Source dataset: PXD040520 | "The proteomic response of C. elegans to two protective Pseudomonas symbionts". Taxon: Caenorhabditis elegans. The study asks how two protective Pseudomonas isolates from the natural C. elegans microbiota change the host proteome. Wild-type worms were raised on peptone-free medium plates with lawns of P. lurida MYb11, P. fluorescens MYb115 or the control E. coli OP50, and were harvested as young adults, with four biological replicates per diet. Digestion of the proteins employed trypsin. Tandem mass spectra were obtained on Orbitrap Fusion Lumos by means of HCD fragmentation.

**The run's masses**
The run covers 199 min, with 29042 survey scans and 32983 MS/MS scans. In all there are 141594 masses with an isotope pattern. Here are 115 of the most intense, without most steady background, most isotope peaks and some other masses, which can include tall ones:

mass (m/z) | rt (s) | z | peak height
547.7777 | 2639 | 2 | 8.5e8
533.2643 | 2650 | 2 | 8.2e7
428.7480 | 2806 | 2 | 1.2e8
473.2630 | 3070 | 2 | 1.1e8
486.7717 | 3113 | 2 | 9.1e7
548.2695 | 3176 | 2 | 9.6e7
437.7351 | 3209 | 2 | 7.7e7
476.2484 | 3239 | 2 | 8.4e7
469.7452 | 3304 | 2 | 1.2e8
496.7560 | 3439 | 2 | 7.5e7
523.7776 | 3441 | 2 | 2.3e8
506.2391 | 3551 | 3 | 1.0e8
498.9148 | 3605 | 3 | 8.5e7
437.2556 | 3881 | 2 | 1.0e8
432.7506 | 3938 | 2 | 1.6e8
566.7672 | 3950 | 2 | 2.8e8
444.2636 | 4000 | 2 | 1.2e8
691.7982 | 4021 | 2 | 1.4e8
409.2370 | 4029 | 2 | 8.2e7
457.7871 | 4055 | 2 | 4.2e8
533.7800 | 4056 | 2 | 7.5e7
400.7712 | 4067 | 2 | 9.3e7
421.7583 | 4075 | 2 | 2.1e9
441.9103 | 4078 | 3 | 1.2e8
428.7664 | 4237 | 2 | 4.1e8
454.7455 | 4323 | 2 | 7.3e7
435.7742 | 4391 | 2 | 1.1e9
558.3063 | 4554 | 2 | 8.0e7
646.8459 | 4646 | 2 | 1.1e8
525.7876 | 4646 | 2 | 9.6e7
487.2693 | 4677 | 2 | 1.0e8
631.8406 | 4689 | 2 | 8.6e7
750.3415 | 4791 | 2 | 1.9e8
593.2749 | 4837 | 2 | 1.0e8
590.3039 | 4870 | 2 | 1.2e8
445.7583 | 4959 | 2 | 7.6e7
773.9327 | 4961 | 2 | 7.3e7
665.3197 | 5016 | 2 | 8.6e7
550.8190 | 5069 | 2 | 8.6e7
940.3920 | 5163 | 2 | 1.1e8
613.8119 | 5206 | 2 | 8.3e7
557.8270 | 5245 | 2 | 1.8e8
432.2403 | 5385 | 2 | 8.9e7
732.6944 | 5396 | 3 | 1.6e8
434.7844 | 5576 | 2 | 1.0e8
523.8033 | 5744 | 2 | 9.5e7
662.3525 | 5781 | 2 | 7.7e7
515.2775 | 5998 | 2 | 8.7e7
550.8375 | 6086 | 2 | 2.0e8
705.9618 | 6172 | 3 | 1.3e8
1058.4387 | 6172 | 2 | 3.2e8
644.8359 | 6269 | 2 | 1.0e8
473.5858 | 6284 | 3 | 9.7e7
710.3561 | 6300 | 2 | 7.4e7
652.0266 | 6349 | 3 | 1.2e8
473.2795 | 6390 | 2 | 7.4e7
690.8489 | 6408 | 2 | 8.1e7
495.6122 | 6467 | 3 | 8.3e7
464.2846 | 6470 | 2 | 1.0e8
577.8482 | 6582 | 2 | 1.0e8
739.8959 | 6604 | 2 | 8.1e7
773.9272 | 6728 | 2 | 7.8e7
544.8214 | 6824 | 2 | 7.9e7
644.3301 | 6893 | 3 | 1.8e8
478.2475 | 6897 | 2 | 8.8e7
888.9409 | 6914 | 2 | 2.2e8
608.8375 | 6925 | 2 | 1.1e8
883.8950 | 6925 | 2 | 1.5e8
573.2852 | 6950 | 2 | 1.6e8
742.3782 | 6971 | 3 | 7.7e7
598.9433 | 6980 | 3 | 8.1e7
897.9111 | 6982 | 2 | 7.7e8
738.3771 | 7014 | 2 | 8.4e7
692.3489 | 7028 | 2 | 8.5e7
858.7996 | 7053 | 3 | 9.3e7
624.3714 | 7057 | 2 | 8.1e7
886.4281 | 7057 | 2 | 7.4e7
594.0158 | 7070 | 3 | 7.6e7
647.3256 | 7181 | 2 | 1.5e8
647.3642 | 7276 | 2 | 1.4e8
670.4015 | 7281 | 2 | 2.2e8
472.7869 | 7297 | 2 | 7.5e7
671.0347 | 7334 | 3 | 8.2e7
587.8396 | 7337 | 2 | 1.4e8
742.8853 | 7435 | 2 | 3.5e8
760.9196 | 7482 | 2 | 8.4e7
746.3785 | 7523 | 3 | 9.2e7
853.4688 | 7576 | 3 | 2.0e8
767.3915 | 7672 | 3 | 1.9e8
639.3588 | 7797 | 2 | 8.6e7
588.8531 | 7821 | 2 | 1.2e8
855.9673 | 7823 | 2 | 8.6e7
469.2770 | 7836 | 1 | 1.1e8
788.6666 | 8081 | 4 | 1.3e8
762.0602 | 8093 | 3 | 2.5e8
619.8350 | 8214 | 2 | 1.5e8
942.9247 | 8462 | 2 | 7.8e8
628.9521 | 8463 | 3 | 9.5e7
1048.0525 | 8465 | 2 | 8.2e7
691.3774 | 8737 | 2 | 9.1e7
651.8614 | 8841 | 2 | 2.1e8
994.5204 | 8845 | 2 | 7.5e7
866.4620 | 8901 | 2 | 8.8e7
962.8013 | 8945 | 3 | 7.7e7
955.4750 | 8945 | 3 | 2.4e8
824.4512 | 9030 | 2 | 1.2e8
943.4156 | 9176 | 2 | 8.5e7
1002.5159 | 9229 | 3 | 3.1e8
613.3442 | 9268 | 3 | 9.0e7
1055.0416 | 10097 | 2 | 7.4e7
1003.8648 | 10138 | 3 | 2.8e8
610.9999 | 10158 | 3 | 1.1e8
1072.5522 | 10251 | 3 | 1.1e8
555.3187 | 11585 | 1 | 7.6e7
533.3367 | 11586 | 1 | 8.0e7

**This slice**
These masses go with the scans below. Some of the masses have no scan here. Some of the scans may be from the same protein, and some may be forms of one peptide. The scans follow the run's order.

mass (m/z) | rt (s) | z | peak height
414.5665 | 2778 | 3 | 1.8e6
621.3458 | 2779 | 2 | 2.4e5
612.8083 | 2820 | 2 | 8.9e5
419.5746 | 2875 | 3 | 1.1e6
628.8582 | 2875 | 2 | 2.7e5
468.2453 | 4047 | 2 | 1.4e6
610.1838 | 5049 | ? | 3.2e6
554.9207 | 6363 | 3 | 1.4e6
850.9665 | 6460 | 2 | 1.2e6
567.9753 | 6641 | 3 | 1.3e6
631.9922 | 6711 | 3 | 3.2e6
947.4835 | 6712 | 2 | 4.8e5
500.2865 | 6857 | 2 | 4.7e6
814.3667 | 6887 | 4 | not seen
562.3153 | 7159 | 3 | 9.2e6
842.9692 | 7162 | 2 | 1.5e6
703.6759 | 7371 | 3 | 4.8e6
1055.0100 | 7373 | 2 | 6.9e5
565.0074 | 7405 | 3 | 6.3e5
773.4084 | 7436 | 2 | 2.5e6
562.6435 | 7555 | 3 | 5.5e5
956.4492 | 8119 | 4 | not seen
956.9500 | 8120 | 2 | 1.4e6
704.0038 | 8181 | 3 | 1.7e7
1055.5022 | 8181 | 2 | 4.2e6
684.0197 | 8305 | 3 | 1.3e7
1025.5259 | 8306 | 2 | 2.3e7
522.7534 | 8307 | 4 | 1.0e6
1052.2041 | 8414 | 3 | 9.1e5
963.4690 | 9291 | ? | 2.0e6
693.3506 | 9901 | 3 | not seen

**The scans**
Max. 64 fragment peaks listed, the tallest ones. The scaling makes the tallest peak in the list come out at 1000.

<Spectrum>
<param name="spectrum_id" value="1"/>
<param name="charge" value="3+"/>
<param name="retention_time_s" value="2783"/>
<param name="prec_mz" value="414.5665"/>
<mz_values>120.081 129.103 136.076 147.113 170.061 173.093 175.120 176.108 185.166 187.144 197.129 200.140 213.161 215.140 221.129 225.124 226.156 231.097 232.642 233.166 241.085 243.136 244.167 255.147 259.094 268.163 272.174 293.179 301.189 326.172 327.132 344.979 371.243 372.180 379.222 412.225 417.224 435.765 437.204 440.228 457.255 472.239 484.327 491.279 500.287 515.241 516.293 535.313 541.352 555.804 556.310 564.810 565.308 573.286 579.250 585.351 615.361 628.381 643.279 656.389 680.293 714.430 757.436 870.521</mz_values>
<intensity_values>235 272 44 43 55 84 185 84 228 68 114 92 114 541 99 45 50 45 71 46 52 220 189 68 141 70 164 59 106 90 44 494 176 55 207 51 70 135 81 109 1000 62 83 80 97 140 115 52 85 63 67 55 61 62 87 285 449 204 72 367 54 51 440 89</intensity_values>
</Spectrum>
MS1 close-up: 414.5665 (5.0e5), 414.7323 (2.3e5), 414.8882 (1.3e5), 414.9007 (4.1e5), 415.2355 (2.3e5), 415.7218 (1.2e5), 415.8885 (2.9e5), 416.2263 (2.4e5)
Assignment: LEELTAKPNAR, very strong
Fragment matches: {"int. TA": 173.093, "y1": 175.120, "int. AK": 200.140, "a2": 215.140, "b2-H2O": 225.124, "int. KP": 226.156, "int. EE-CO": 231.097, "int. EE-H2O": 241.085, "b2": 243.136, "int. EE": 259.094, "y5²⁺": 293.179, "int. TAK": 301.189, "b3": 372.180, "y7²⁺": 379.222, "y8²⁺": 435.765, "y4-NH3": 440.228, "y4": 457.255, "y9-H2O²⁺": 491.279, "y9²⁺": 500.287, "y10-H2O²⁺": 555.804, "y10-H2O²⁺ M+1": 556.310, "y10²⁺": 564.810, "y10²⁺ M+1": 565.308, "y5": 585.351, "y6": 656.389, "y7": 757.436, "y8": 870.521}
Probably mixed in: EASGIVPR [z=2] - y2 272.174, y3 371.243, y4 484.327, y5 541.352, y6 628.381

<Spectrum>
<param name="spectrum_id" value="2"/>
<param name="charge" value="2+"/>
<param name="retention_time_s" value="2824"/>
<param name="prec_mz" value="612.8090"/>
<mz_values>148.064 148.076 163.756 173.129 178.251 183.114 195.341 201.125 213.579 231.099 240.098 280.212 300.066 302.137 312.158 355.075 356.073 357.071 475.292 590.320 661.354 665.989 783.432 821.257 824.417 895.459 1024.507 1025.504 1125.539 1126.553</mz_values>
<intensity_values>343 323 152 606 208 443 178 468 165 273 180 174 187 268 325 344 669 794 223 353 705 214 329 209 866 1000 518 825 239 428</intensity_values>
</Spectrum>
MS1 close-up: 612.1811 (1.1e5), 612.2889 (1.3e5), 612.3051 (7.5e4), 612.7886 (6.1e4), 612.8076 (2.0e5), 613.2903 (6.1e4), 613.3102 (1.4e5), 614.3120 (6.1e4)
Assignment: VTEAYADQTVK, very strong
Fragment matches: {"a2": 173.129, "b2-H2O": 183.114, "b2": 201.125, "int. TE": 231.099, "int. TEA": 302.137, "b3-H2O": 312.158, "y4": 475.292, "y5": 590.320, "y6": 661.354, "y7": 824.417, "y8": 895.459, "y9": 1024.507, "y10": 1125.539}

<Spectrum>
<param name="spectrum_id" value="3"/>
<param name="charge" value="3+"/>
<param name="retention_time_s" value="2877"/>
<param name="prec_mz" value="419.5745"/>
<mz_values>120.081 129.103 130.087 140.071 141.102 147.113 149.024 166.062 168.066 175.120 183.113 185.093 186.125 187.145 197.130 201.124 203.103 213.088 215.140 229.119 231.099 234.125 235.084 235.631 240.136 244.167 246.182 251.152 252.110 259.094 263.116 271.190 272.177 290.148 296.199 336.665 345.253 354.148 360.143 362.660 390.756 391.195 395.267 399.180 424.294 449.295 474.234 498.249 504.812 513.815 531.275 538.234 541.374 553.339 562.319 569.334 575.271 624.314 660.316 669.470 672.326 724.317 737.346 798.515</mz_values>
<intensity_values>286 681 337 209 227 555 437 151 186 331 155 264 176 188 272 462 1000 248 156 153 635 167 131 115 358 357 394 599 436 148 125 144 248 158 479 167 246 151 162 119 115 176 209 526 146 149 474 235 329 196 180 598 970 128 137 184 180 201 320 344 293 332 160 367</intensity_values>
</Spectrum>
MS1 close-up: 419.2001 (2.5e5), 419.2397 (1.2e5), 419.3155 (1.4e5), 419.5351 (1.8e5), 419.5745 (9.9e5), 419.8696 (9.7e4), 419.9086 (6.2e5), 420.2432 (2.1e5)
Assignment: TEEVEKPVVVK, very strong
Fragment matches: {"y1-H2O": 129.103, "y1-NH3": 130.087, "y1": 147.113, "a2": 203.103, "b2-H2O": 213.088, "b2": 231.099, "y2": 246.182, "y5²⁺": 271.190, "int. PVV": 296.199, "y3": 345.253, "b3": 360.143, "y7-H2O²⁺": 390.756, "int. PVVV": 395.267, "int. KPVV": 424.294, "y8²⁺": 449.295, "y9-H2O²⁺": 504.812, "y9²⁺": 513.815, "y5": 541.374, "y10-H2O²⁺": 569.334, "y6": 669.470, "y7": 798.515}

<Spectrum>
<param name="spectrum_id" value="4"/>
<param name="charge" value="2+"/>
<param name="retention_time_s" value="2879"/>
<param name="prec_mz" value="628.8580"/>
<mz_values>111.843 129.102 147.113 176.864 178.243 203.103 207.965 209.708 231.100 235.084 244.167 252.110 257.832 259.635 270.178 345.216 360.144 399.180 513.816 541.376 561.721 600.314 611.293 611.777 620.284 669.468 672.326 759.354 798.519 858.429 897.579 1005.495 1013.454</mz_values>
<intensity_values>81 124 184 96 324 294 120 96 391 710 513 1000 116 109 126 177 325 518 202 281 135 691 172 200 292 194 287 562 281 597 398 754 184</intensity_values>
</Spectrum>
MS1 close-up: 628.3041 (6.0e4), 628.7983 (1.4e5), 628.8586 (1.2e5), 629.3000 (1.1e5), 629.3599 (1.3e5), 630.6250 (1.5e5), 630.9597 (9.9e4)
The same neutral mass as scan 3, at another charge and at about the same time. Shared peaks include that scan's b2, b3, y1, y5, y6, y7 and y9²⁺.
Assignment: TEEVEKPVVVK, very strong
Fragment matches: {"y1-H2O": 129.102, "y1": 147.113, "a2": 203.103, "b2": 231.100, "b3": 360.144, "y9²⁺": 513.816, "y5": 541.376, "y6": 669.468, "y7": 798.519, "y8": 897.579}
Probably mixed in: NHFVSPDDTPK [z=2] - y2 244.167, b2 252.110, y3 345.216, b3 399.180, y6 672.326, y7 759.354, y8 858.429, y9 1005.495

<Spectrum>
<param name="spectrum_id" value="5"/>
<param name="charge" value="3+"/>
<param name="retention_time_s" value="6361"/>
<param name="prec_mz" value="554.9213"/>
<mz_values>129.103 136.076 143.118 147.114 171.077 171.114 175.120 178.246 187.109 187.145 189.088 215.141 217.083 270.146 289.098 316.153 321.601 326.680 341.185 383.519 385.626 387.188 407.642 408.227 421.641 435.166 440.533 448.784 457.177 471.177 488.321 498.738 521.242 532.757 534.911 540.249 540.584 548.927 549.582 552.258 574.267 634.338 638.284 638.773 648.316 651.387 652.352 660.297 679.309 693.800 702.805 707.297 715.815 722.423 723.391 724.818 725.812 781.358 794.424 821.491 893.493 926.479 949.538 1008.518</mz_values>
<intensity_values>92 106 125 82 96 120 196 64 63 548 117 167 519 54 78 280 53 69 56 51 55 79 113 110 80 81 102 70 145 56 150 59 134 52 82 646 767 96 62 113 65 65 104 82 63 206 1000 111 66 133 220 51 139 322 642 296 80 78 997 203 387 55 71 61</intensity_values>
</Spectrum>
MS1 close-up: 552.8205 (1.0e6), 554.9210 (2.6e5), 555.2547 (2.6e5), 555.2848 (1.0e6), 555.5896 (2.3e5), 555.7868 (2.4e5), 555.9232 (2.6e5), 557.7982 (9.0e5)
Assignment: TLEGDC(cam)QVAYTVIR with a calcium ion in place of two protons (+37.947 Da); the site is not settled, strong
Fragment matches: {"Imm-Y": 136.076, "y1": 175.120, "a2": 187.145, "b2": 215.141, "y11³⁺": 440.533, "y4": 488.321, "y13³⁺": 521.242, "y5": 651.387, "y11²⁺": 660.297, "y12-H2O²⁺": 715.815, "y6": 722.423, "y12²⁺": 724.818, "y13²⁺": 781.358, "y7": 821.491}

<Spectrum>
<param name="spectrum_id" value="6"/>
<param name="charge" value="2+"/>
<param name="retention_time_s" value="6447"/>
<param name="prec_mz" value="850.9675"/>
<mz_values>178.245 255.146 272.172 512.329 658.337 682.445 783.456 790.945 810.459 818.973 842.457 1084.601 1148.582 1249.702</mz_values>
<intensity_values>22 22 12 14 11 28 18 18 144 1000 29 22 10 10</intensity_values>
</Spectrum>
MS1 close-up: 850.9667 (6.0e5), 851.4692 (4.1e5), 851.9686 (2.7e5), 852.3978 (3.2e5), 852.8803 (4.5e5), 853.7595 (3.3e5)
Assignment: RAVVNM(ox)ISFNPIAPR, weak
Fragment matches: {"y2-NH3": 255.146, "y2": 272.172, "precursor-CH4SO²⁺": 818.973, "precursor-NH3²⁺": 842.457, "b10": 1148.582}

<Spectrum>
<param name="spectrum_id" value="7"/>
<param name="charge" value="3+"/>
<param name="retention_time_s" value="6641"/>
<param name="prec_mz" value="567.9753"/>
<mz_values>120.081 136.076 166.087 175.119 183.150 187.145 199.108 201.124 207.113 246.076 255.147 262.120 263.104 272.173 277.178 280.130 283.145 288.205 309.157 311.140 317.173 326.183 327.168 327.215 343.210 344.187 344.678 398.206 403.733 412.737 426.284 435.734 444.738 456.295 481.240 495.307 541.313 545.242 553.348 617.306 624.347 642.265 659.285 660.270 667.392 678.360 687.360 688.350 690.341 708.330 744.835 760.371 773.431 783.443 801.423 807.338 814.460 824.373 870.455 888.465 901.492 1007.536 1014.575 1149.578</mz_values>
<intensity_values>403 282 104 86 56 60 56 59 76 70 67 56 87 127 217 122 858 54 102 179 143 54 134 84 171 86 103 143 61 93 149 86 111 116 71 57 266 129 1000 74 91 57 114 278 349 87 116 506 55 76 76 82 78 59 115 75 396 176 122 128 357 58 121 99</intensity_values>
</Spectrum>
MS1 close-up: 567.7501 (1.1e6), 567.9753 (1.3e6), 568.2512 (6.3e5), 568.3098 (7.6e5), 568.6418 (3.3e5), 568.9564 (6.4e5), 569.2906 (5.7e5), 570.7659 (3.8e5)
Assignment: RAVVN(deam)M(ox)ISFNPIAPR, very strong
Fragment matches: {"Imm-F": 120.081, "y1": 175.119, "int. IS": 201.124, "y2-NH3": 255.147, "int. FN": 262.120, "y2": 272.173, "y5²⁺": 277.178, "y3-NH3": 326.183, "b3": 327.215, "y3": 343.210, "b6²⁺": 344.678, "b4": 426.284, "b8-H2O²⁺": 435.734, "b8²⁺": 444.738, "y4": 456.295, "b5": 541.313, "y5": 553.348, "b6-CH4SO": 624.347, "y6": 667.392, "b6": 688.350, "y7": 814.460, "b8-H2O": 870.455, "b8": 888.465, "y8": 901.492, "y9": 1014.575, "b10": 1149.578}

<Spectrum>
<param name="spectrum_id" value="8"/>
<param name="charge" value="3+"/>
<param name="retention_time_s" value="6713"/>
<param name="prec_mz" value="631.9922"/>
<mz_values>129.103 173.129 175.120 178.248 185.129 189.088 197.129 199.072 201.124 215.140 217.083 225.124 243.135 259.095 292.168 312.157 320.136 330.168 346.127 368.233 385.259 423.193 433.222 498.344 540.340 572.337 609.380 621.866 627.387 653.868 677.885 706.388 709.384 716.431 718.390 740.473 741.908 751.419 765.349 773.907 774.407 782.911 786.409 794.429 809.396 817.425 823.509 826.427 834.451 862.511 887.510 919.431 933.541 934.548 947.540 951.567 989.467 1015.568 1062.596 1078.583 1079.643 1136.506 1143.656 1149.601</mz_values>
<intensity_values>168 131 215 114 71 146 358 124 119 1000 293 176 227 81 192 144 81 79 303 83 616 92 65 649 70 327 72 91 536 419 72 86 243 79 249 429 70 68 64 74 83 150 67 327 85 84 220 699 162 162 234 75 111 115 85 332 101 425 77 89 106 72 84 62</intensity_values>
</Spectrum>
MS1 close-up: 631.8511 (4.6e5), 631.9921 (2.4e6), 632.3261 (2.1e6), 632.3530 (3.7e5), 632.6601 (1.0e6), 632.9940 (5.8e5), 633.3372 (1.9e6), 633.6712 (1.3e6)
Assignment: ELSEEYKQM(ox)LELPLR, very strong
Fragment matches: {"int. LS-CO": 173.129, "y1": 175.120, "int. SE-CO": 189.088, "int. SE-H2O": 199.072, "int. LS": 201.124, "a2": 215.140, "int. SE": 217.083, "b2-H2O": 225.124, "b2": 243.135, "int. EE": 259.095, "int. YK": 292.168, "b3-H2O": 312.157, "b3": 330.168, "int. SEE": 346.127, "y3-NH3": 368.233, "y3": 385.259, "y4": 498.344, "y9-CH4SO²⁺": 540.340, "y9²⁺": 572.337, "y5-H2O": 609.380, "y10-CH4SO²⁺": 621.866, "y5": 627.387, "y10²⁺": 653.868, "y11-H2O²⁺": 709.384, "y11²⁺": 718.390, "y6": 740.473, "y12-H2O²⁺": 773.907, "y12-H2O²⁺ M+1": 774.407, "y12²⁺": 782.911, "y13-CH4SO²⁺": 794.429, "y13-H2O²⁺": 817.425, "y7-CH4SO": 823.509, "y13²⁺": 826.427, "y7": 887.510, "y8-CH4SO": 951.567, "b8-H2O": 989.467, "y8": 1015.568, "b9-H2O": 1136.506, "y9": 1143.656}

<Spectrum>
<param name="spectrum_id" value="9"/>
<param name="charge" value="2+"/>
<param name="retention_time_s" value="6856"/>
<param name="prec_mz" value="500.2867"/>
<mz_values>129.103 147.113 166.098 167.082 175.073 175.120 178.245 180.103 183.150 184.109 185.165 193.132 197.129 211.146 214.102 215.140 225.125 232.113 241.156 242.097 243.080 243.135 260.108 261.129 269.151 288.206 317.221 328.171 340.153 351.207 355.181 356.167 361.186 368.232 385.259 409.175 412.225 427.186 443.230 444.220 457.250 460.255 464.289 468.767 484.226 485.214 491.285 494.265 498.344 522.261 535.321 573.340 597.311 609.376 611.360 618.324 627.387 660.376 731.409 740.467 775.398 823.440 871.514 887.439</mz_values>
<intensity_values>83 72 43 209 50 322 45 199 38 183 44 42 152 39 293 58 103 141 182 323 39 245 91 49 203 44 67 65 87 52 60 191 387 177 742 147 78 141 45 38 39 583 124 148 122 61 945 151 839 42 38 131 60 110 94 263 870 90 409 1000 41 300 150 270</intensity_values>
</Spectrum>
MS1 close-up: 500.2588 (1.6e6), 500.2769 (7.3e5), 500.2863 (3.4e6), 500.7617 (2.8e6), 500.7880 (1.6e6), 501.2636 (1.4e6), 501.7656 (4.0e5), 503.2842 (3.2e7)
Compared with scan 8, this peptide measures about 894.40 Da lighter. The peaks in common include scan 8's y1, y3, y4, y5 and y6.
Assignment: QMLELPLR, very strong
Fragment matches: {"y1": 175.120, "int. LP-CO": 183.150, "int. LP": 211.146, "int. LE-CO": 215.140, "int. LE-H2O": 225.125, "a2": 232.113, "b2-H2O": 242.097, "b2-NH3": 243.080, "int. LE": 243.135, "b2": 260.108, "y2": 288.206, "b3-H2O": 355.181, "b3-NH3": 356.167, "y3-NH3": 368.232, "y3": 385.259, "b4-H2O": 484.226, "b4-NH3": 485.214, "precursor-H2O²⁺": 491.285, "y4": 498.344, "b5-H2O": 597.311, "y5-H2O": 609.376, "y5": 627.387, "y6": 740.467, "y7": 871.514}

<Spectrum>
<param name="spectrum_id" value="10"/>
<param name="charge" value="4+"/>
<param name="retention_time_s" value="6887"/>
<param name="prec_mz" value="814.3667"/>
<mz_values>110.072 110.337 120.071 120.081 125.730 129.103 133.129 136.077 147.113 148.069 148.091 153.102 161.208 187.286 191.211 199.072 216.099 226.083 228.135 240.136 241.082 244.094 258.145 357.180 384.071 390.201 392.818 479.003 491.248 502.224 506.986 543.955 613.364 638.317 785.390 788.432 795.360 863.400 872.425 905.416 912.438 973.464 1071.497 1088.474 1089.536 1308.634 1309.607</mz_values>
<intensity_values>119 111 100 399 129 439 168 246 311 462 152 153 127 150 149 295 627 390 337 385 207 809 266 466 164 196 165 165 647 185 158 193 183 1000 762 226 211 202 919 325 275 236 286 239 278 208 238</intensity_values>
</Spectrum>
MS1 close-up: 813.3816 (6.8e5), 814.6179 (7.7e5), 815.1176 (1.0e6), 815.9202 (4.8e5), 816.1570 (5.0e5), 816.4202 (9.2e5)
Assignment: NEIEKIESSYDKEEQSEENTSFFTNEK, strong
Fragment matches: {"Imm-F": 120.081, "y1-H2O": 129.103, "Imm-Y": 136.077, "y1": 147.113, "a2": 216.099, "b2-H2O": 226.083, "b2": 244.094, "y2-H2O": 258.145, "b3": 357.180, "y3": 390.201, "y4": 491.248, "y5": 638.317, "y6": 785.390, "y7": 872.425, "y8": 973.464}

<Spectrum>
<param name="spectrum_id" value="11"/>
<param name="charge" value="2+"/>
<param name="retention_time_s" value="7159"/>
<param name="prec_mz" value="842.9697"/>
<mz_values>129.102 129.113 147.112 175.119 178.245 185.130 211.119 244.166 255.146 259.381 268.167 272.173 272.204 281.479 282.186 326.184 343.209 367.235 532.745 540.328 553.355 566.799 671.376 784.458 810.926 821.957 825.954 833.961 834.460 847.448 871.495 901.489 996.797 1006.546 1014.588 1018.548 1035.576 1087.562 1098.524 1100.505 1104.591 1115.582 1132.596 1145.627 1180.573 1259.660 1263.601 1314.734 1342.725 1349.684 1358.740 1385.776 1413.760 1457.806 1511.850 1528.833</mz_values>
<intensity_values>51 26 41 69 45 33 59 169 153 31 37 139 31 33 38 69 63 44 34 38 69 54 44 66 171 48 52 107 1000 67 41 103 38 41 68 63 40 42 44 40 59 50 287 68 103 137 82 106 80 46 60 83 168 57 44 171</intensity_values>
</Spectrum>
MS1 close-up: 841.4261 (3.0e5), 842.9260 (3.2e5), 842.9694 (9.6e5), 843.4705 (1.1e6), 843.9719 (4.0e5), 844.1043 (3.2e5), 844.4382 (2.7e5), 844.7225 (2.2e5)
Against scan 7, the neutral mass is about 16.98 Da lighter. The peaks in common include scan 7's y1, y2, y3, y5, y8 and y9. Moved by the same mass: scan 7's b6 to 671.376, b8 to 871.495, b10 to 1132.596.
Assignment: RAVVNMISFNPIAPR, very strong
Fragment matches: {"a1": 129.113, "y1": 175.119, "int. IA": 185.130, "b2-NH3": 211.119, "y2-NH3": 255.146, "y2": 272.173, "y3-NH3": 326.184, "y3": 343.209, "b5": 540.328, "y5": 553.355, "b10²⁺": 566.799, "b6": 671.376, "b7": 784.458, "precursor-H2O²⁺": 833.961, "precursor-NH3²⁺": 834.460, "b8": 871.495, "y8": 901.489, "y9": 1014.588, "b9": 1018.548, "b10-NH3": 1115.582, "b10": 1132.596, "y10": 1145.627, "y11": 1259.660, "a12": 1314.734, "b12": 1342.725, "y12": 1358.740, "a13": 1385.776, "b13": 1413.760, "y13": 1457.806, "y14": 1528.833}

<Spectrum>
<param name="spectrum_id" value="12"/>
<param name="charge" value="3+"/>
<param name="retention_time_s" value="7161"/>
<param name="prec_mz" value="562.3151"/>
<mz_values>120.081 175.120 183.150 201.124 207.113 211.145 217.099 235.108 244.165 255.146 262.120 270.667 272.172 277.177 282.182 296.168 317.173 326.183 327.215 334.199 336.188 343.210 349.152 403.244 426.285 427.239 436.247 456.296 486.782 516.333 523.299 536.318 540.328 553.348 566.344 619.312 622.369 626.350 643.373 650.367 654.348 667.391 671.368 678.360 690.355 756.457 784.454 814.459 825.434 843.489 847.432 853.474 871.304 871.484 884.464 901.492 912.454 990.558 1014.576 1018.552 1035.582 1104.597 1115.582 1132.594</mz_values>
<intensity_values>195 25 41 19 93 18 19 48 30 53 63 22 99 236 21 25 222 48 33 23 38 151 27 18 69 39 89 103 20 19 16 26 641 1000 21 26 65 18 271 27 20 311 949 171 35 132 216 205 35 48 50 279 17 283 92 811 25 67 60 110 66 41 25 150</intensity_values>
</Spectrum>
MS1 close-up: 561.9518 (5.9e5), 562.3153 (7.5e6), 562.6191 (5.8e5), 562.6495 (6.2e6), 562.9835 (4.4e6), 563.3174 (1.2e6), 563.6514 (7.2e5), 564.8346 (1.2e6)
Same neutral mass as scan 11, at another charge and at about the same time. The peaks in common include that scan's b9, b10, y1, y2, y3, y5, y8 and y9.
Assignment: RAVVNMISFNPIAPR, very strong
Fragment matches: {"Imm-F": 120.081, "y1": 175.120, "int. PI-CO": 183.150, "int. IS": 201.124, "int. SF-CO": 207.113, "int. PI": 211.145, "int. SF-H2O": 217.099, "int. SF": 235.108, "y2-NH3": 255.146, "int. FN": 262.120, "b5²⁺": 270.667, "y2": 272.172, "y5²⁺": 277.177, "int. PIA": 282.182, "y3-NH3": 326.183, "b3": 327.215, "y6²⁺": 334.199, "b6²⁺": 336.188, "y3": 343.210, "int. SFN": 349.152, "b4": 426.285, "b8-H2O²⁺": 427.239, "b8²⁺": 436.247, "y4": 456.296, "b5-NH3": 523.299, "y5-NH3": 536.318, "b5": 540.328, "y5": 553.348, "a6": 643.373, "y6-NH3": 650.367, "b6-NH3": 654.348, "y6": 667.391, "b6": 671.368, "a7": 756.457, "b7": 784.454, "y7": 814.459, "a8": 843.489, "b8-H2O": 853.474, "b8": 871.484, "y8-NH3": 884.464, "y8": 901.492, "a9": 990.558, "y9": 1014.576, "b9": 1018.552, "a10": 1104.597, "b10": 1132.594}

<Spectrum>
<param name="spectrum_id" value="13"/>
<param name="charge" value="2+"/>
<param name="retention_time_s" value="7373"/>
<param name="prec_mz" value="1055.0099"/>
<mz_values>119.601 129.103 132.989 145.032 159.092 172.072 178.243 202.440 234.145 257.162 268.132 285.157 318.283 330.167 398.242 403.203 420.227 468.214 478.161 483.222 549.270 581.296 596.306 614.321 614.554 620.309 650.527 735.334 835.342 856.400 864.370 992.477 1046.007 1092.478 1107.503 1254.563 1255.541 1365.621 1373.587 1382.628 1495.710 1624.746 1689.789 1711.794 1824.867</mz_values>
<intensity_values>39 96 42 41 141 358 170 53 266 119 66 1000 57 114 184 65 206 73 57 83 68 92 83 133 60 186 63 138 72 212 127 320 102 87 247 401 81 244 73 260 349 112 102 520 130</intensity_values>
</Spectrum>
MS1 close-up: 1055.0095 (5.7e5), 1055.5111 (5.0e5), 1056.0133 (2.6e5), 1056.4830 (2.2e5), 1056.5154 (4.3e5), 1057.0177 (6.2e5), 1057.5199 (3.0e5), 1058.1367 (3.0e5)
Assignment: NGLISELQFDKEDAEWSK, very strong
Fragment matches: {"y1-H2O": 129.103, "Imm-W": 159.092, "b2": 172.072, "y2": 234.145, "a3": 257.162, "b3-NH3": 268.132, "b3": 285.157, "int. ISE": 330.167, "b4": 398.242, "y3-NH3": 403.203, "y3": 420.227, "y4": 549.270, "b6-H2O": 596.306, "b6": 614.321, "y5": 620.309, "y6": 735.334, "y14²⁺": 856.400, "y7": 864.370, "y8": 992.477, "precursor-H2O²⁺": 1046.007, "y9": 1107.503, "y10": 1254.563, "y11-NH3": 1365.621, "y11": 1382.628, "y12": 1495.710, "y13": 1624.746, "b15": 1689.789, "y14": 1711.794, "y15": 1824.867}

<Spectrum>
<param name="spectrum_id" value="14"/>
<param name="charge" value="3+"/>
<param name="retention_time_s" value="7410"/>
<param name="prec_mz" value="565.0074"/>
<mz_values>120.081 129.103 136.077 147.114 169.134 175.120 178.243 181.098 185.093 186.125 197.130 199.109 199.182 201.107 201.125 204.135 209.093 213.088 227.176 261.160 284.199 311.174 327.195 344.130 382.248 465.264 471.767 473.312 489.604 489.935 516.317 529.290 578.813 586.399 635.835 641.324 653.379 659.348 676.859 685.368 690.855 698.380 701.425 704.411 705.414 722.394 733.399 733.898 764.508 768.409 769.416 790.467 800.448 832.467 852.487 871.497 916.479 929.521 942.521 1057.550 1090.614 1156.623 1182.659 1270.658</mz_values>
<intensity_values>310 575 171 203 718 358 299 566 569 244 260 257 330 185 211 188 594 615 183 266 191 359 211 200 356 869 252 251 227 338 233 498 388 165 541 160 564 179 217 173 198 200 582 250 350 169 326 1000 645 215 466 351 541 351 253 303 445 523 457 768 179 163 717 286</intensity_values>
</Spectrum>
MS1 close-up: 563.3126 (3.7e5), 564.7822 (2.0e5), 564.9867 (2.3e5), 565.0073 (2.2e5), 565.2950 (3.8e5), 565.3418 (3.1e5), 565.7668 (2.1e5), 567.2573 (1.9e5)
Assignment: IGLVKPGVPMDIVLNK, very strong
Fragment matches: {"y1-H2O": 129.103, "y1": 147.114, "y2": 261.160, "b3": 284.199, "int. PMD": 344.130, "int. VKPG": 382.248, "y8²⁺": 465.264, "y4": 473.312, "y5": 586.399, "y6": 701.425, "y13²⁺": 705.414, "b8": 764.508, "y15²⁺": 790.467, "y7": 832.467, "y8": 929.521, "b11-NH3": 1090.614, "y11": 1182.659}
Probably mixed in: EPPVNVDAAFHELVR [z=3] - y1 175.120, y4 516.317, y5 653.379, y6 800.448, y8 942.521, y9 1057.550, y10 1156.623, y11 1270.658

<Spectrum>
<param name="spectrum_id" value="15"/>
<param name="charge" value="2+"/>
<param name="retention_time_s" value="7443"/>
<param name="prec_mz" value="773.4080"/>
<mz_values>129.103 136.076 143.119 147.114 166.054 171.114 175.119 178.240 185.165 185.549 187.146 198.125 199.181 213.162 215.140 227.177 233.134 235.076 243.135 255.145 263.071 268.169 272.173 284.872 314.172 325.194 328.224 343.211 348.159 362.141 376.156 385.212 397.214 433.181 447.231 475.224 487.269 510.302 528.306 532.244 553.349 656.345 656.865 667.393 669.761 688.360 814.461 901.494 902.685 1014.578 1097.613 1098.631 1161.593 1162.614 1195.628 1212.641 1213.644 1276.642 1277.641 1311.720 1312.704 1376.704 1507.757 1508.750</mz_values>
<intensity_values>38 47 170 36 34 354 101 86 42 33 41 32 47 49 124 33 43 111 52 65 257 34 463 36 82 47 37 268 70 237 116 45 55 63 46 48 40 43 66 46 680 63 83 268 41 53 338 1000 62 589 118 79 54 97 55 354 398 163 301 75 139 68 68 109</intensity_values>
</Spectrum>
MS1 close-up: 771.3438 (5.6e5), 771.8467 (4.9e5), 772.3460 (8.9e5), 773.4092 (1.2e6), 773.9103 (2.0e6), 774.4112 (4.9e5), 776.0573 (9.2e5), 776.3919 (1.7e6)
Relative to scan 7, this peptide measures about 156.10 Da lighter. Recurring here: that scan's y1, y2, y3, y5, y6, y7, y8 and y9. Moved by the same mass: that scan's b3 to 171.114 (b2 here), b5 to 385.212 (b4 here), b6 to 532.244 (b5 here).
Assignment: AVVN(deam)M(ox)ISFNPIAPR, very strong
Fragment matches: {"a2": 143.119, "b2": 171.114, "y1": 175.119, "int. N(deam)M(ox)-CO": 235.076, "y2-NH3": 255.145, "int. N(deam)M(ox)": 263.071, "y2": 272.173, "int. VVN(deam)": 314.172, "y3": 343.211, "int. M(ox)IS": 348.159, "int. VN(deam)M(ox)": 362.141, "int. N(deam)M(ox)I": 376.156, "b4": 385.212, "int. VN(deam)M(ox)I": 475.224, "b5": 532.244, "y5": 553.349, "y6": 667.393, "y12²⁺": 688.360, "y7": 814.461, "y8": 901.494, "y9": 1014.578, "y10-CH4SO": 1097.613, "y11-CH4SO": 1212.641, "y11-CH4SO M+1": 1213.644, "y11": 1276.642, "y12-CH4SO": 1311.720}

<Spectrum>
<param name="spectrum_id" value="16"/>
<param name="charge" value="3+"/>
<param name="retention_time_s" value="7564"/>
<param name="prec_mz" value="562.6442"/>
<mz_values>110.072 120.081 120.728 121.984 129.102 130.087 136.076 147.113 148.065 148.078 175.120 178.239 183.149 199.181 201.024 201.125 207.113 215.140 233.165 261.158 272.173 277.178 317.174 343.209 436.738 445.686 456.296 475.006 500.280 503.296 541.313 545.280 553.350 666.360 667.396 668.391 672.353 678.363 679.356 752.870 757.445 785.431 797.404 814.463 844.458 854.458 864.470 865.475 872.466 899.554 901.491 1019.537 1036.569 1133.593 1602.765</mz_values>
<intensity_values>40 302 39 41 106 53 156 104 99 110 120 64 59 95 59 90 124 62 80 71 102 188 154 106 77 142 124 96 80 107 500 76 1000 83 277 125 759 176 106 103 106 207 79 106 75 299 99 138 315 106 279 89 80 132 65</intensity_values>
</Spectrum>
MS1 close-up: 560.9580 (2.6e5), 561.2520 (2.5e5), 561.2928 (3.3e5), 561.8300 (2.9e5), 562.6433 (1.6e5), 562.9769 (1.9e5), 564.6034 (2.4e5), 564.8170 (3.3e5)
Compared with scan 11, the neutral mass is about 0.99 Da heavier. The peaks in common include that scan's y1, y2, y3, y5 and y8. Shifted by that mass: that scan's b5 to 541.313, b6 to 672.353, b7 to 785.431, b8 to 872.466, b9 to 1019.537.
Assignment: RAVVN(deam)MISFNPIAPR, strong
Fragment matches: {"Imm-F": 120.081, "y1": 175.120, "int. IS": 201.125, "y2": 272.173, "y5²⁺": 277.178, "y3": 343.209, "b8²⁺": 436.738, "y4": 456.296, "b5": 541.313, "y5": 553.350, "y6": 667.396, "b6": 672.353, "a7": 757.445, "b7": 785.431, "y7": 814.463, "b8-H2O": 854.458, "b8": 872.466, "y8": 901.491, "b9": 1019.537, "b10": 1133.593}

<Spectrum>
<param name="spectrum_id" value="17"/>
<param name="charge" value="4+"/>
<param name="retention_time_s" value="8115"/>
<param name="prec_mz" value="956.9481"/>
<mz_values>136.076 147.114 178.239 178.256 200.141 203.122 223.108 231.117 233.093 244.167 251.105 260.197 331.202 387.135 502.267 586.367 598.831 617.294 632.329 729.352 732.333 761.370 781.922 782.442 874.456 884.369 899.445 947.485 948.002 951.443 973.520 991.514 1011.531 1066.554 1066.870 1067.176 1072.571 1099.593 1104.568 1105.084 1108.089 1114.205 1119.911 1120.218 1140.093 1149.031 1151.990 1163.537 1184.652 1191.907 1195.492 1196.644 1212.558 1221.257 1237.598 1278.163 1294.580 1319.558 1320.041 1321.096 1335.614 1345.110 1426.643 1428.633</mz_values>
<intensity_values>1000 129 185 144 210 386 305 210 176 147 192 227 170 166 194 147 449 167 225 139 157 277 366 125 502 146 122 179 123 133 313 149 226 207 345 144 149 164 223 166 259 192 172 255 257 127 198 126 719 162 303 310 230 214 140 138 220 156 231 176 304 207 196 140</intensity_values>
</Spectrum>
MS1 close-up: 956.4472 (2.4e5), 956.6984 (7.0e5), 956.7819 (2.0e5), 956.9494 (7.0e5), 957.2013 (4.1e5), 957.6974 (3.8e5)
Assignment: YSSEC(cam)PEC(cam)EKDTELIRPQTVYTYVLENEELK isolated at M+2, moderate or YSSEC(cam)PEC(cam)EKDTELIRPQ(deam)TVYTYVLENEELK isolated at M+1, very weak
A deamidated peptide is hard to tell from a heavier isotope of the unmodified one.
Fragment matches for the leading candidate: {"Imm-Y": 136.076, "y1": 147.114, "a2": 223.108, "b2-H2O": 233.093, "b2": 251.105, "y2": 260.197, "int. EC(cam)P": 387.135, "y5": 632.329, "y6": 761.370, "y7": 874.456, "y8": 973.520, "y16²⁺": 991.514, "b22-NH3²⁺": 1335.614}

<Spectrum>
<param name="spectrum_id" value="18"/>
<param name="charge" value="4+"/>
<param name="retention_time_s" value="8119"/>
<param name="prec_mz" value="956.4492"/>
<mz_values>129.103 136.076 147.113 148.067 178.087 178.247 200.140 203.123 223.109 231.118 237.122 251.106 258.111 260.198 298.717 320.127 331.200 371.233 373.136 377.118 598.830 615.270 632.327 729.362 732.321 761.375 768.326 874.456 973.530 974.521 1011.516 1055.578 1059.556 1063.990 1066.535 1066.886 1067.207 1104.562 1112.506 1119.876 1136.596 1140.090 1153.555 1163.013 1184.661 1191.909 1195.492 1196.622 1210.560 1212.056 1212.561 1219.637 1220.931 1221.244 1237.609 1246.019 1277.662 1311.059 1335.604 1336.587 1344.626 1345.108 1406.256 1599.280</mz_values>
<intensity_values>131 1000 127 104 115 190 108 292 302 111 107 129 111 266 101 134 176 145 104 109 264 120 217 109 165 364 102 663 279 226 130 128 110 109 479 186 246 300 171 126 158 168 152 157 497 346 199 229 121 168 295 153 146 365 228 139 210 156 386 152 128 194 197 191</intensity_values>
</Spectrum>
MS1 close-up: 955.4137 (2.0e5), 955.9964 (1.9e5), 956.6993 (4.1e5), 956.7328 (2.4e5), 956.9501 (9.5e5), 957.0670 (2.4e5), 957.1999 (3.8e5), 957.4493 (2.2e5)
Assignment: YSSEC(cam)PEC(cam)EKDTELIRPQTVYTYVLENEELK, strong
Fragment matches: {"y1-H2O": 129.103, "Imm-Y": 136.076, "y1": 147.113, "a2": 223.109, "b2": 251.106, "y2": 260.198, "b3-H2O": 320.127, "y3-H2O": 371.233, "int. ENE": 373.136, "int. SEC(cam)": 377.118, "y5": 632.327, "y6": 761.375, "y7": 874.456, "y8": 973.530, "y9": 1136.596, "b20²⁺": 1212.056, "b20²⁺ M+1": 1212.561, "y20²⁺": 1219.637, "y10": 1237.609, "b22-NH3²⁺": 1335.604}

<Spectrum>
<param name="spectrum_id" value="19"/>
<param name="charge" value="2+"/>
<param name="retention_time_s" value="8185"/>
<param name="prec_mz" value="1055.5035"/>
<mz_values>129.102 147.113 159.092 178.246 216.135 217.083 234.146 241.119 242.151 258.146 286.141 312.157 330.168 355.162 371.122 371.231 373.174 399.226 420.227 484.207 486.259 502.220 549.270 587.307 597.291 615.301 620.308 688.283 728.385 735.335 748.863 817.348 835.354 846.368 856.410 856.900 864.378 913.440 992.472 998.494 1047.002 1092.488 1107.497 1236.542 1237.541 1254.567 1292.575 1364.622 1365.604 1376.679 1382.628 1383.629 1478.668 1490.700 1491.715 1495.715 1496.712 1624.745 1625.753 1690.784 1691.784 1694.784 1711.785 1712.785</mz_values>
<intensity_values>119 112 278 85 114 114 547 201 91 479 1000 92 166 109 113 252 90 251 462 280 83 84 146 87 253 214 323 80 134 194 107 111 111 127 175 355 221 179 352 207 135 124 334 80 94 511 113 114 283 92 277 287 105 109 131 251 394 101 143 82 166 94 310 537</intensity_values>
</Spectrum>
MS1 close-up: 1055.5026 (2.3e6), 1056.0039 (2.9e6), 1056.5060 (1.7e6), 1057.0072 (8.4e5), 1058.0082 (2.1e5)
Compared with scan 13, the neutral mass is about 0.99 Da heavier. The peaks in common include scan 13's y7, y8, y9, y10, y11, y12, y13 and y14. Shifted by that mass: scan 13's b3 to 286.141, b4 to 399.226, b6 to 615.301, b15 to 1690.784.
Assignment: N(deam)GLISELQFDKEDAEWSK, strong
Fragment matches: {"y1-H2O": 129.102, "y1": 147.113, "Imm-W": 159.092, "y2-H2O": 216.135, "int. SE": 217.083, "y2": 234.146, "int. LQ": 242.151, "a3": 258.146, "b3": 286.141, "int. ISE-H2O": 312.157, "int. ISE": 330.168, "int. DKE-H2O": 355.162, "a4": 371.231, "int. DKE": 373.174, "b4": 399.226, "y3": 420.227, "b5": 486.259, "y4": 549.270, "a6": 587.307, "b6-H2O": 597.291, "b6": 615.301, "y5": 620.308, "b7": 728.385, "y6": 735.335, "y7-H2O": 846.368, "y7": 864.378, "y8": 992.472, "precursor-NH3²⁺": 1047.002, "y9": 1107.497, "y10-NH3": 1237.541, "y10": 1254.567, "y11-H2O": 1364.622, "y11-NH3": 1365.604, "y11": 1382.628, "y11 M+1": 1383.629, "b13": 1490.700, "b13 M+1": 1491.715, "y12": 1495.715, "y12 M+1": 1496.712, "y13": 1624.745, "y13 M+1": 1625.753, "b15": 1690.784, "b15 M+1": 1691.784, "y14": 1711.785, "y14 M+1": 1712.785}

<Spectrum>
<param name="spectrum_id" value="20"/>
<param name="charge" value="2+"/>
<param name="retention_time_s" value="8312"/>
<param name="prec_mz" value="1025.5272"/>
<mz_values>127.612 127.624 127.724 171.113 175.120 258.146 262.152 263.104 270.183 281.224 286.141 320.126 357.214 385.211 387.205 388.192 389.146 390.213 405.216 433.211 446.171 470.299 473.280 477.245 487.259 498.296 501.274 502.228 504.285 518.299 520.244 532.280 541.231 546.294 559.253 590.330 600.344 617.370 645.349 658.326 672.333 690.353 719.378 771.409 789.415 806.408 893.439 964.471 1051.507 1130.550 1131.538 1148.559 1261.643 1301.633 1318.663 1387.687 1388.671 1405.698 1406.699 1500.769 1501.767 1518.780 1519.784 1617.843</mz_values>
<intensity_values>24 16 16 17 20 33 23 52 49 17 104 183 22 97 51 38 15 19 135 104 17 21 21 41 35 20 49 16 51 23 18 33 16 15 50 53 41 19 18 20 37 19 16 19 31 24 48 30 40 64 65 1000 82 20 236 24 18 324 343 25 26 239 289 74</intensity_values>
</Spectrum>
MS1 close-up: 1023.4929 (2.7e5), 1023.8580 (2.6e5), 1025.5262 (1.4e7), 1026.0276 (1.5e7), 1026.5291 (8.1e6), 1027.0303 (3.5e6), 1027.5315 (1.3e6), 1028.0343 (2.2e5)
Assignment: FDGLVLSGLPSASSELSQSR, very strong
Fragment matches: {"int. GL": 171.113, "y1": 175.120, "int. LSG": 258.146, "y2": 262.152, "b2": 263.104, "int. GLV": 270.183, "int. DGL": 286.141, "b3": 320.126, "int. VLSG": 357.214, "int. DGLV": 385.211, "y3": 390.213, "a4": 405.216, "b4": 433.211, "y4": 477.245, "a5": 504.285, "b5": 532.280, "y5": 590.330, "y6": 719.378, "b8-H2O": 771.409, "b8": 789.415, "y7": 806.408, "y8": 893.439, "y9": 964.471, "y10": 1051.507, "y11-H2O": 1130.550, "y11-NH3": 1131.538, "y11": 1148.559, "y12": 1261.643, "y13-NH3": 1301.633, "y13": 1318.663, "y14-H2O": 1387.687, "y14-NH3": 1388.671, "y14": 1405.698, "y14 M+1": 1406.699, "y15-H2O": 1500.769, "y15-NH3": 1501.767, "y15": 1518.780, "y15 M+1": 1519.784, "y16": 1617.843}

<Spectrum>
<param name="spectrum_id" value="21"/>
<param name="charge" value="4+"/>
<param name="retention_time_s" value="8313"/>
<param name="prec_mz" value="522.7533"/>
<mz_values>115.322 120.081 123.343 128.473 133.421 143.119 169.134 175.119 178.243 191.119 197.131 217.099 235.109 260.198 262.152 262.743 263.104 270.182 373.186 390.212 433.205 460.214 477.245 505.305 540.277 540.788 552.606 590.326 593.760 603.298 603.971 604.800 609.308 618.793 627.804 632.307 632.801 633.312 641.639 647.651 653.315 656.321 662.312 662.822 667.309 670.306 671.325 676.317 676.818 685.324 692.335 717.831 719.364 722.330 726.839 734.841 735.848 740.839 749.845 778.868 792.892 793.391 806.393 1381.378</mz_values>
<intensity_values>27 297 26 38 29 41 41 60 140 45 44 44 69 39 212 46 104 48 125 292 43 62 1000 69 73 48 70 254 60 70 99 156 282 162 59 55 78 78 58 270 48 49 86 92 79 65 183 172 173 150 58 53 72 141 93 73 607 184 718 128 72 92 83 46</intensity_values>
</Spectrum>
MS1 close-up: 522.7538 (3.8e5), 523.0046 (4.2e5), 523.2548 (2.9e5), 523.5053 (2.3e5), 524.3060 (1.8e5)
Assignment: no peptide assigned

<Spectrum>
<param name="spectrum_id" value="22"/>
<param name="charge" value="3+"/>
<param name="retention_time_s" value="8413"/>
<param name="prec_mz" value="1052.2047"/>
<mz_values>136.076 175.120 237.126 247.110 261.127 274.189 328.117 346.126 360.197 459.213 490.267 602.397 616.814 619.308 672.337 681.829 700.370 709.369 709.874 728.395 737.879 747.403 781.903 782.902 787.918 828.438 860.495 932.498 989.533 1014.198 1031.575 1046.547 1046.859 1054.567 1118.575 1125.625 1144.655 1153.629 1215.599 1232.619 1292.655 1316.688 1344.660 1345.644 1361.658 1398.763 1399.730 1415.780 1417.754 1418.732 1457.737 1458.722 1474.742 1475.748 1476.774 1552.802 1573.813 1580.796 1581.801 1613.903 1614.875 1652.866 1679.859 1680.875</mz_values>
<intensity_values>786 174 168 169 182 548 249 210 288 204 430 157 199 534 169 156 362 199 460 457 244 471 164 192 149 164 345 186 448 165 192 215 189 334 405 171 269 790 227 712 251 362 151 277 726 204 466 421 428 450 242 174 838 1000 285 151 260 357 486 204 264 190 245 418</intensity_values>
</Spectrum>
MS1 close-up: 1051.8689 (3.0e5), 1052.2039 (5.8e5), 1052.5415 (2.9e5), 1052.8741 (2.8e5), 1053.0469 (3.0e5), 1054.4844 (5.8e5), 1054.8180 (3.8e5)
Assignment: DTELIRPQTVYTYVLENEELKESEVR isolated at M+1, very strong
Fragment matches: {"Imm-Y": 136.076, "y1": 175.120, "y4-NH3²⁺": 237.126, "y2": 274.189, "b3-H2O": 328.117, "b3": 346.126, "b4": 459.213, "y4": 490.267, "y10²⁺": 616.814, "y5": 619.308, "y11-H2O²⁺": 672.337, "b12-H2O²⁺": 700.370, "b12²⁺": 709.369, "b12²⁺ M+1": 709.874, "b6": 728.395, "y12²⁺": 737.879, "y6": 747.403, "b13-H2O²⁺": 781.903, "y7": 860.495, "y8": 989.533, "b9": 1054.567, "y9": 1118.575, "b10": 1153.629, "y10-NH3": 1215.599, "y10": 1232.619, "b11": 1316.688, "y11-NH3": 1344.660, "y11": 1361.658, "b12-H2O": 1399.730, "b12": 1417.754, "y12-NH3": 1457.737, "y12": 1474.742, "y12 M+1": 1475.748, "a13": 1552.802, "y13": 1573.813, "b13": 1580.796, "b13 M+1": 1581.801, "b14": 1679.859, "b14 M+1": 1680.875}

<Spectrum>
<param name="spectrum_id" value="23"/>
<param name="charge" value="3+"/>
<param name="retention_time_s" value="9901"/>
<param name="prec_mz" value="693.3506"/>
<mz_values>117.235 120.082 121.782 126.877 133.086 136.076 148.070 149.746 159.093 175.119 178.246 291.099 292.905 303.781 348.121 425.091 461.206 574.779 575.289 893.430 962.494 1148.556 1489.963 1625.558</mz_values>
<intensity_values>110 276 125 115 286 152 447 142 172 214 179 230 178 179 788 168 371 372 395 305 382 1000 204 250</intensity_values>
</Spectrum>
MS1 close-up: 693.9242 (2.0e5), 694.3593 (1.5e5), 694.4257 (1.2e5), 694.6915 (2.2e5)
Assignment: (fo)-FDGLVLSGLPSASSELSQSR, weak
Fragment matches: {"Imm-F": 120.082, "y1": 175.119, "b2": 291.099, "b3": 348.121, "b4": 461.206, "y11²⁺": 574.779, "y8": 893.430, "y11": 1148.556}

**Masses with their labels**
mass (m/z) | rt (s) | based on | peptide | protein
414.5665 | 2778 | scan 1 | LEELTAKPNAR | Hypoxia up-regulated protein 1 (Q22515)
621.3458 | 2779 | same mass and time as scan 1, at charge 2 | LEELTAKPNAR | Hypoxia up-regulated protein 1 (Q22515)
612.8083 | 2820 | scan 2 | VTEAYADQTVK | Hypoxia up-regulated protein 1 (Q22515)
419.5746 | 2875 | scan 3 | TEEVEKPVVVK | Hypoxia up-regulated protein 1 (Q22515)
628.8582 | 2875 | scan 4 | TEEVEKPVVVK | Hypoxia up-regulated protein 1 (Q22515)
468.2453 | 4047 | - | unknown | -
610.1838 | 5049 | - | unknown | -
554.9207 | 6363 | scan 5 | TLEGDC(cam)QVAYTVIR + a calcium ion in place of two protons (+37.947 Da) (site open) | vit-2 (or a close relative)
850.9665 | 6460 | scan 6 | RAVVNM(ox)ISFNPIAPR (uncertain) | vit-2 (or a close relative), if the peptide is right
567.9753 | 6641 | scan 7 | RAVVN(deam)M(ox)ISFNPIAPR | vit-2 (or a close relative)
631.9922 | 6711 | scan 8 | ELSEEYKQM(ox)LELPLR | vit-2
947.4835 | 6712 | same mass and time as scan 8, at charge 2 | ELSEEYKQM(ox)LELPLR | vit-2
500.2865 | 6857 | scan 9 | QMLELPLR | vit-2
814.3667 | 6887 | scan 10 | NEIEKIESSYDKEEQSEENTSFFTNEK | vit-2 (or a close relative)
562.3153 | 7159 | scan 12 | RAVVNMISFNPIAPR | vit-2 (or a close relative)
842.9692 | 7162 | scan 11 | RAVVNMISFNPIAPR | vit-2 (or a close relative)
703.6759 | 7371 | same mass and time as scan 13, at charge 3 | NGLISELQFDKEDAEWSK | vit-2
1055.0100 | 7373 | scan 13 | NGLISELQFDKEDAEWSK | vit-2
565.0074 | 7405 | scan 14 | IGLVKPGVPMDIVLNK | Hypoxia up-regulated protein 1 (Q22515)
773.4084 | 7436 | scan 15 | AVVN(deam)M(ox)ISFNPIAPR | vit-2 (or a close relative)
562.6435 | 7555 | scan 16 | RAVVN(deam)MISFNPIAPR | vit-2 (or a close relative)
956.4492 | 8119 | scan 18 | YSSEC(cam)PEC(cam)EKDTELIRPQTVYTYVLENEELK | vit-2
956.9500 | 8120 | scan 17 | YSSEC(cam)PEC(cam)EKDTELIRPQTVYTYVLENEELK isolated at M+2 (uncertain) | vit-2
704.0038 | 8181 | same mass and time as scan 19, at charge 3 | N(deam)GLISELQFDKEDAEWSK | vit-2
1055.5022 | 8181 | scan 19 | N(deam)GLISELQFDKEDAEWSK | vit-2
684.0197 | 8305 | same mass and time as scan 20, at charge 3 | FDGLVLSGLPSASSELSQSR | vit-2
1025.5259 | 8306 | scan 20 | FDGLVLSGLPSASSELSQSR | vit-2
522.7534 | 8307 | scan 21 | unknown | -
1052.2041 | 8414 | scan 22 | DTELIRPQTVYTYVLENEELKESEVR isolated at M+1 | vit-2
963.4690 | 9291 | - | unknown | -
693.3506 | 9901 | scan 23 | (fo)-FDGLVLSGLPSASSELSQSR (only a guess) | vit-2, if the peptide is right

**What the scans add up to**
- Scans 1, 2, 3, 4 and 14: 4 peptides of Hypoxia up-regulated protein 1 (CELE_T14G8.3, Q22515). These scans cover residues 40-55, 152-162, 603-613 and 733-743 of its 921 residues.
- Scans 5, 7, 8, 9, 10, 11, 12, 13, 15, 16, 17, 18, 19, 20 and 22: 10 peptides of Vitellogenin-2 (vit-2, P05690). These scans cover residues 34-53, 98-112, 117-134, 138-193 and 221-256 of its 1613 residues. 4 of the peptides could also come from a close relative. Scans 6 and 23 may belong here too.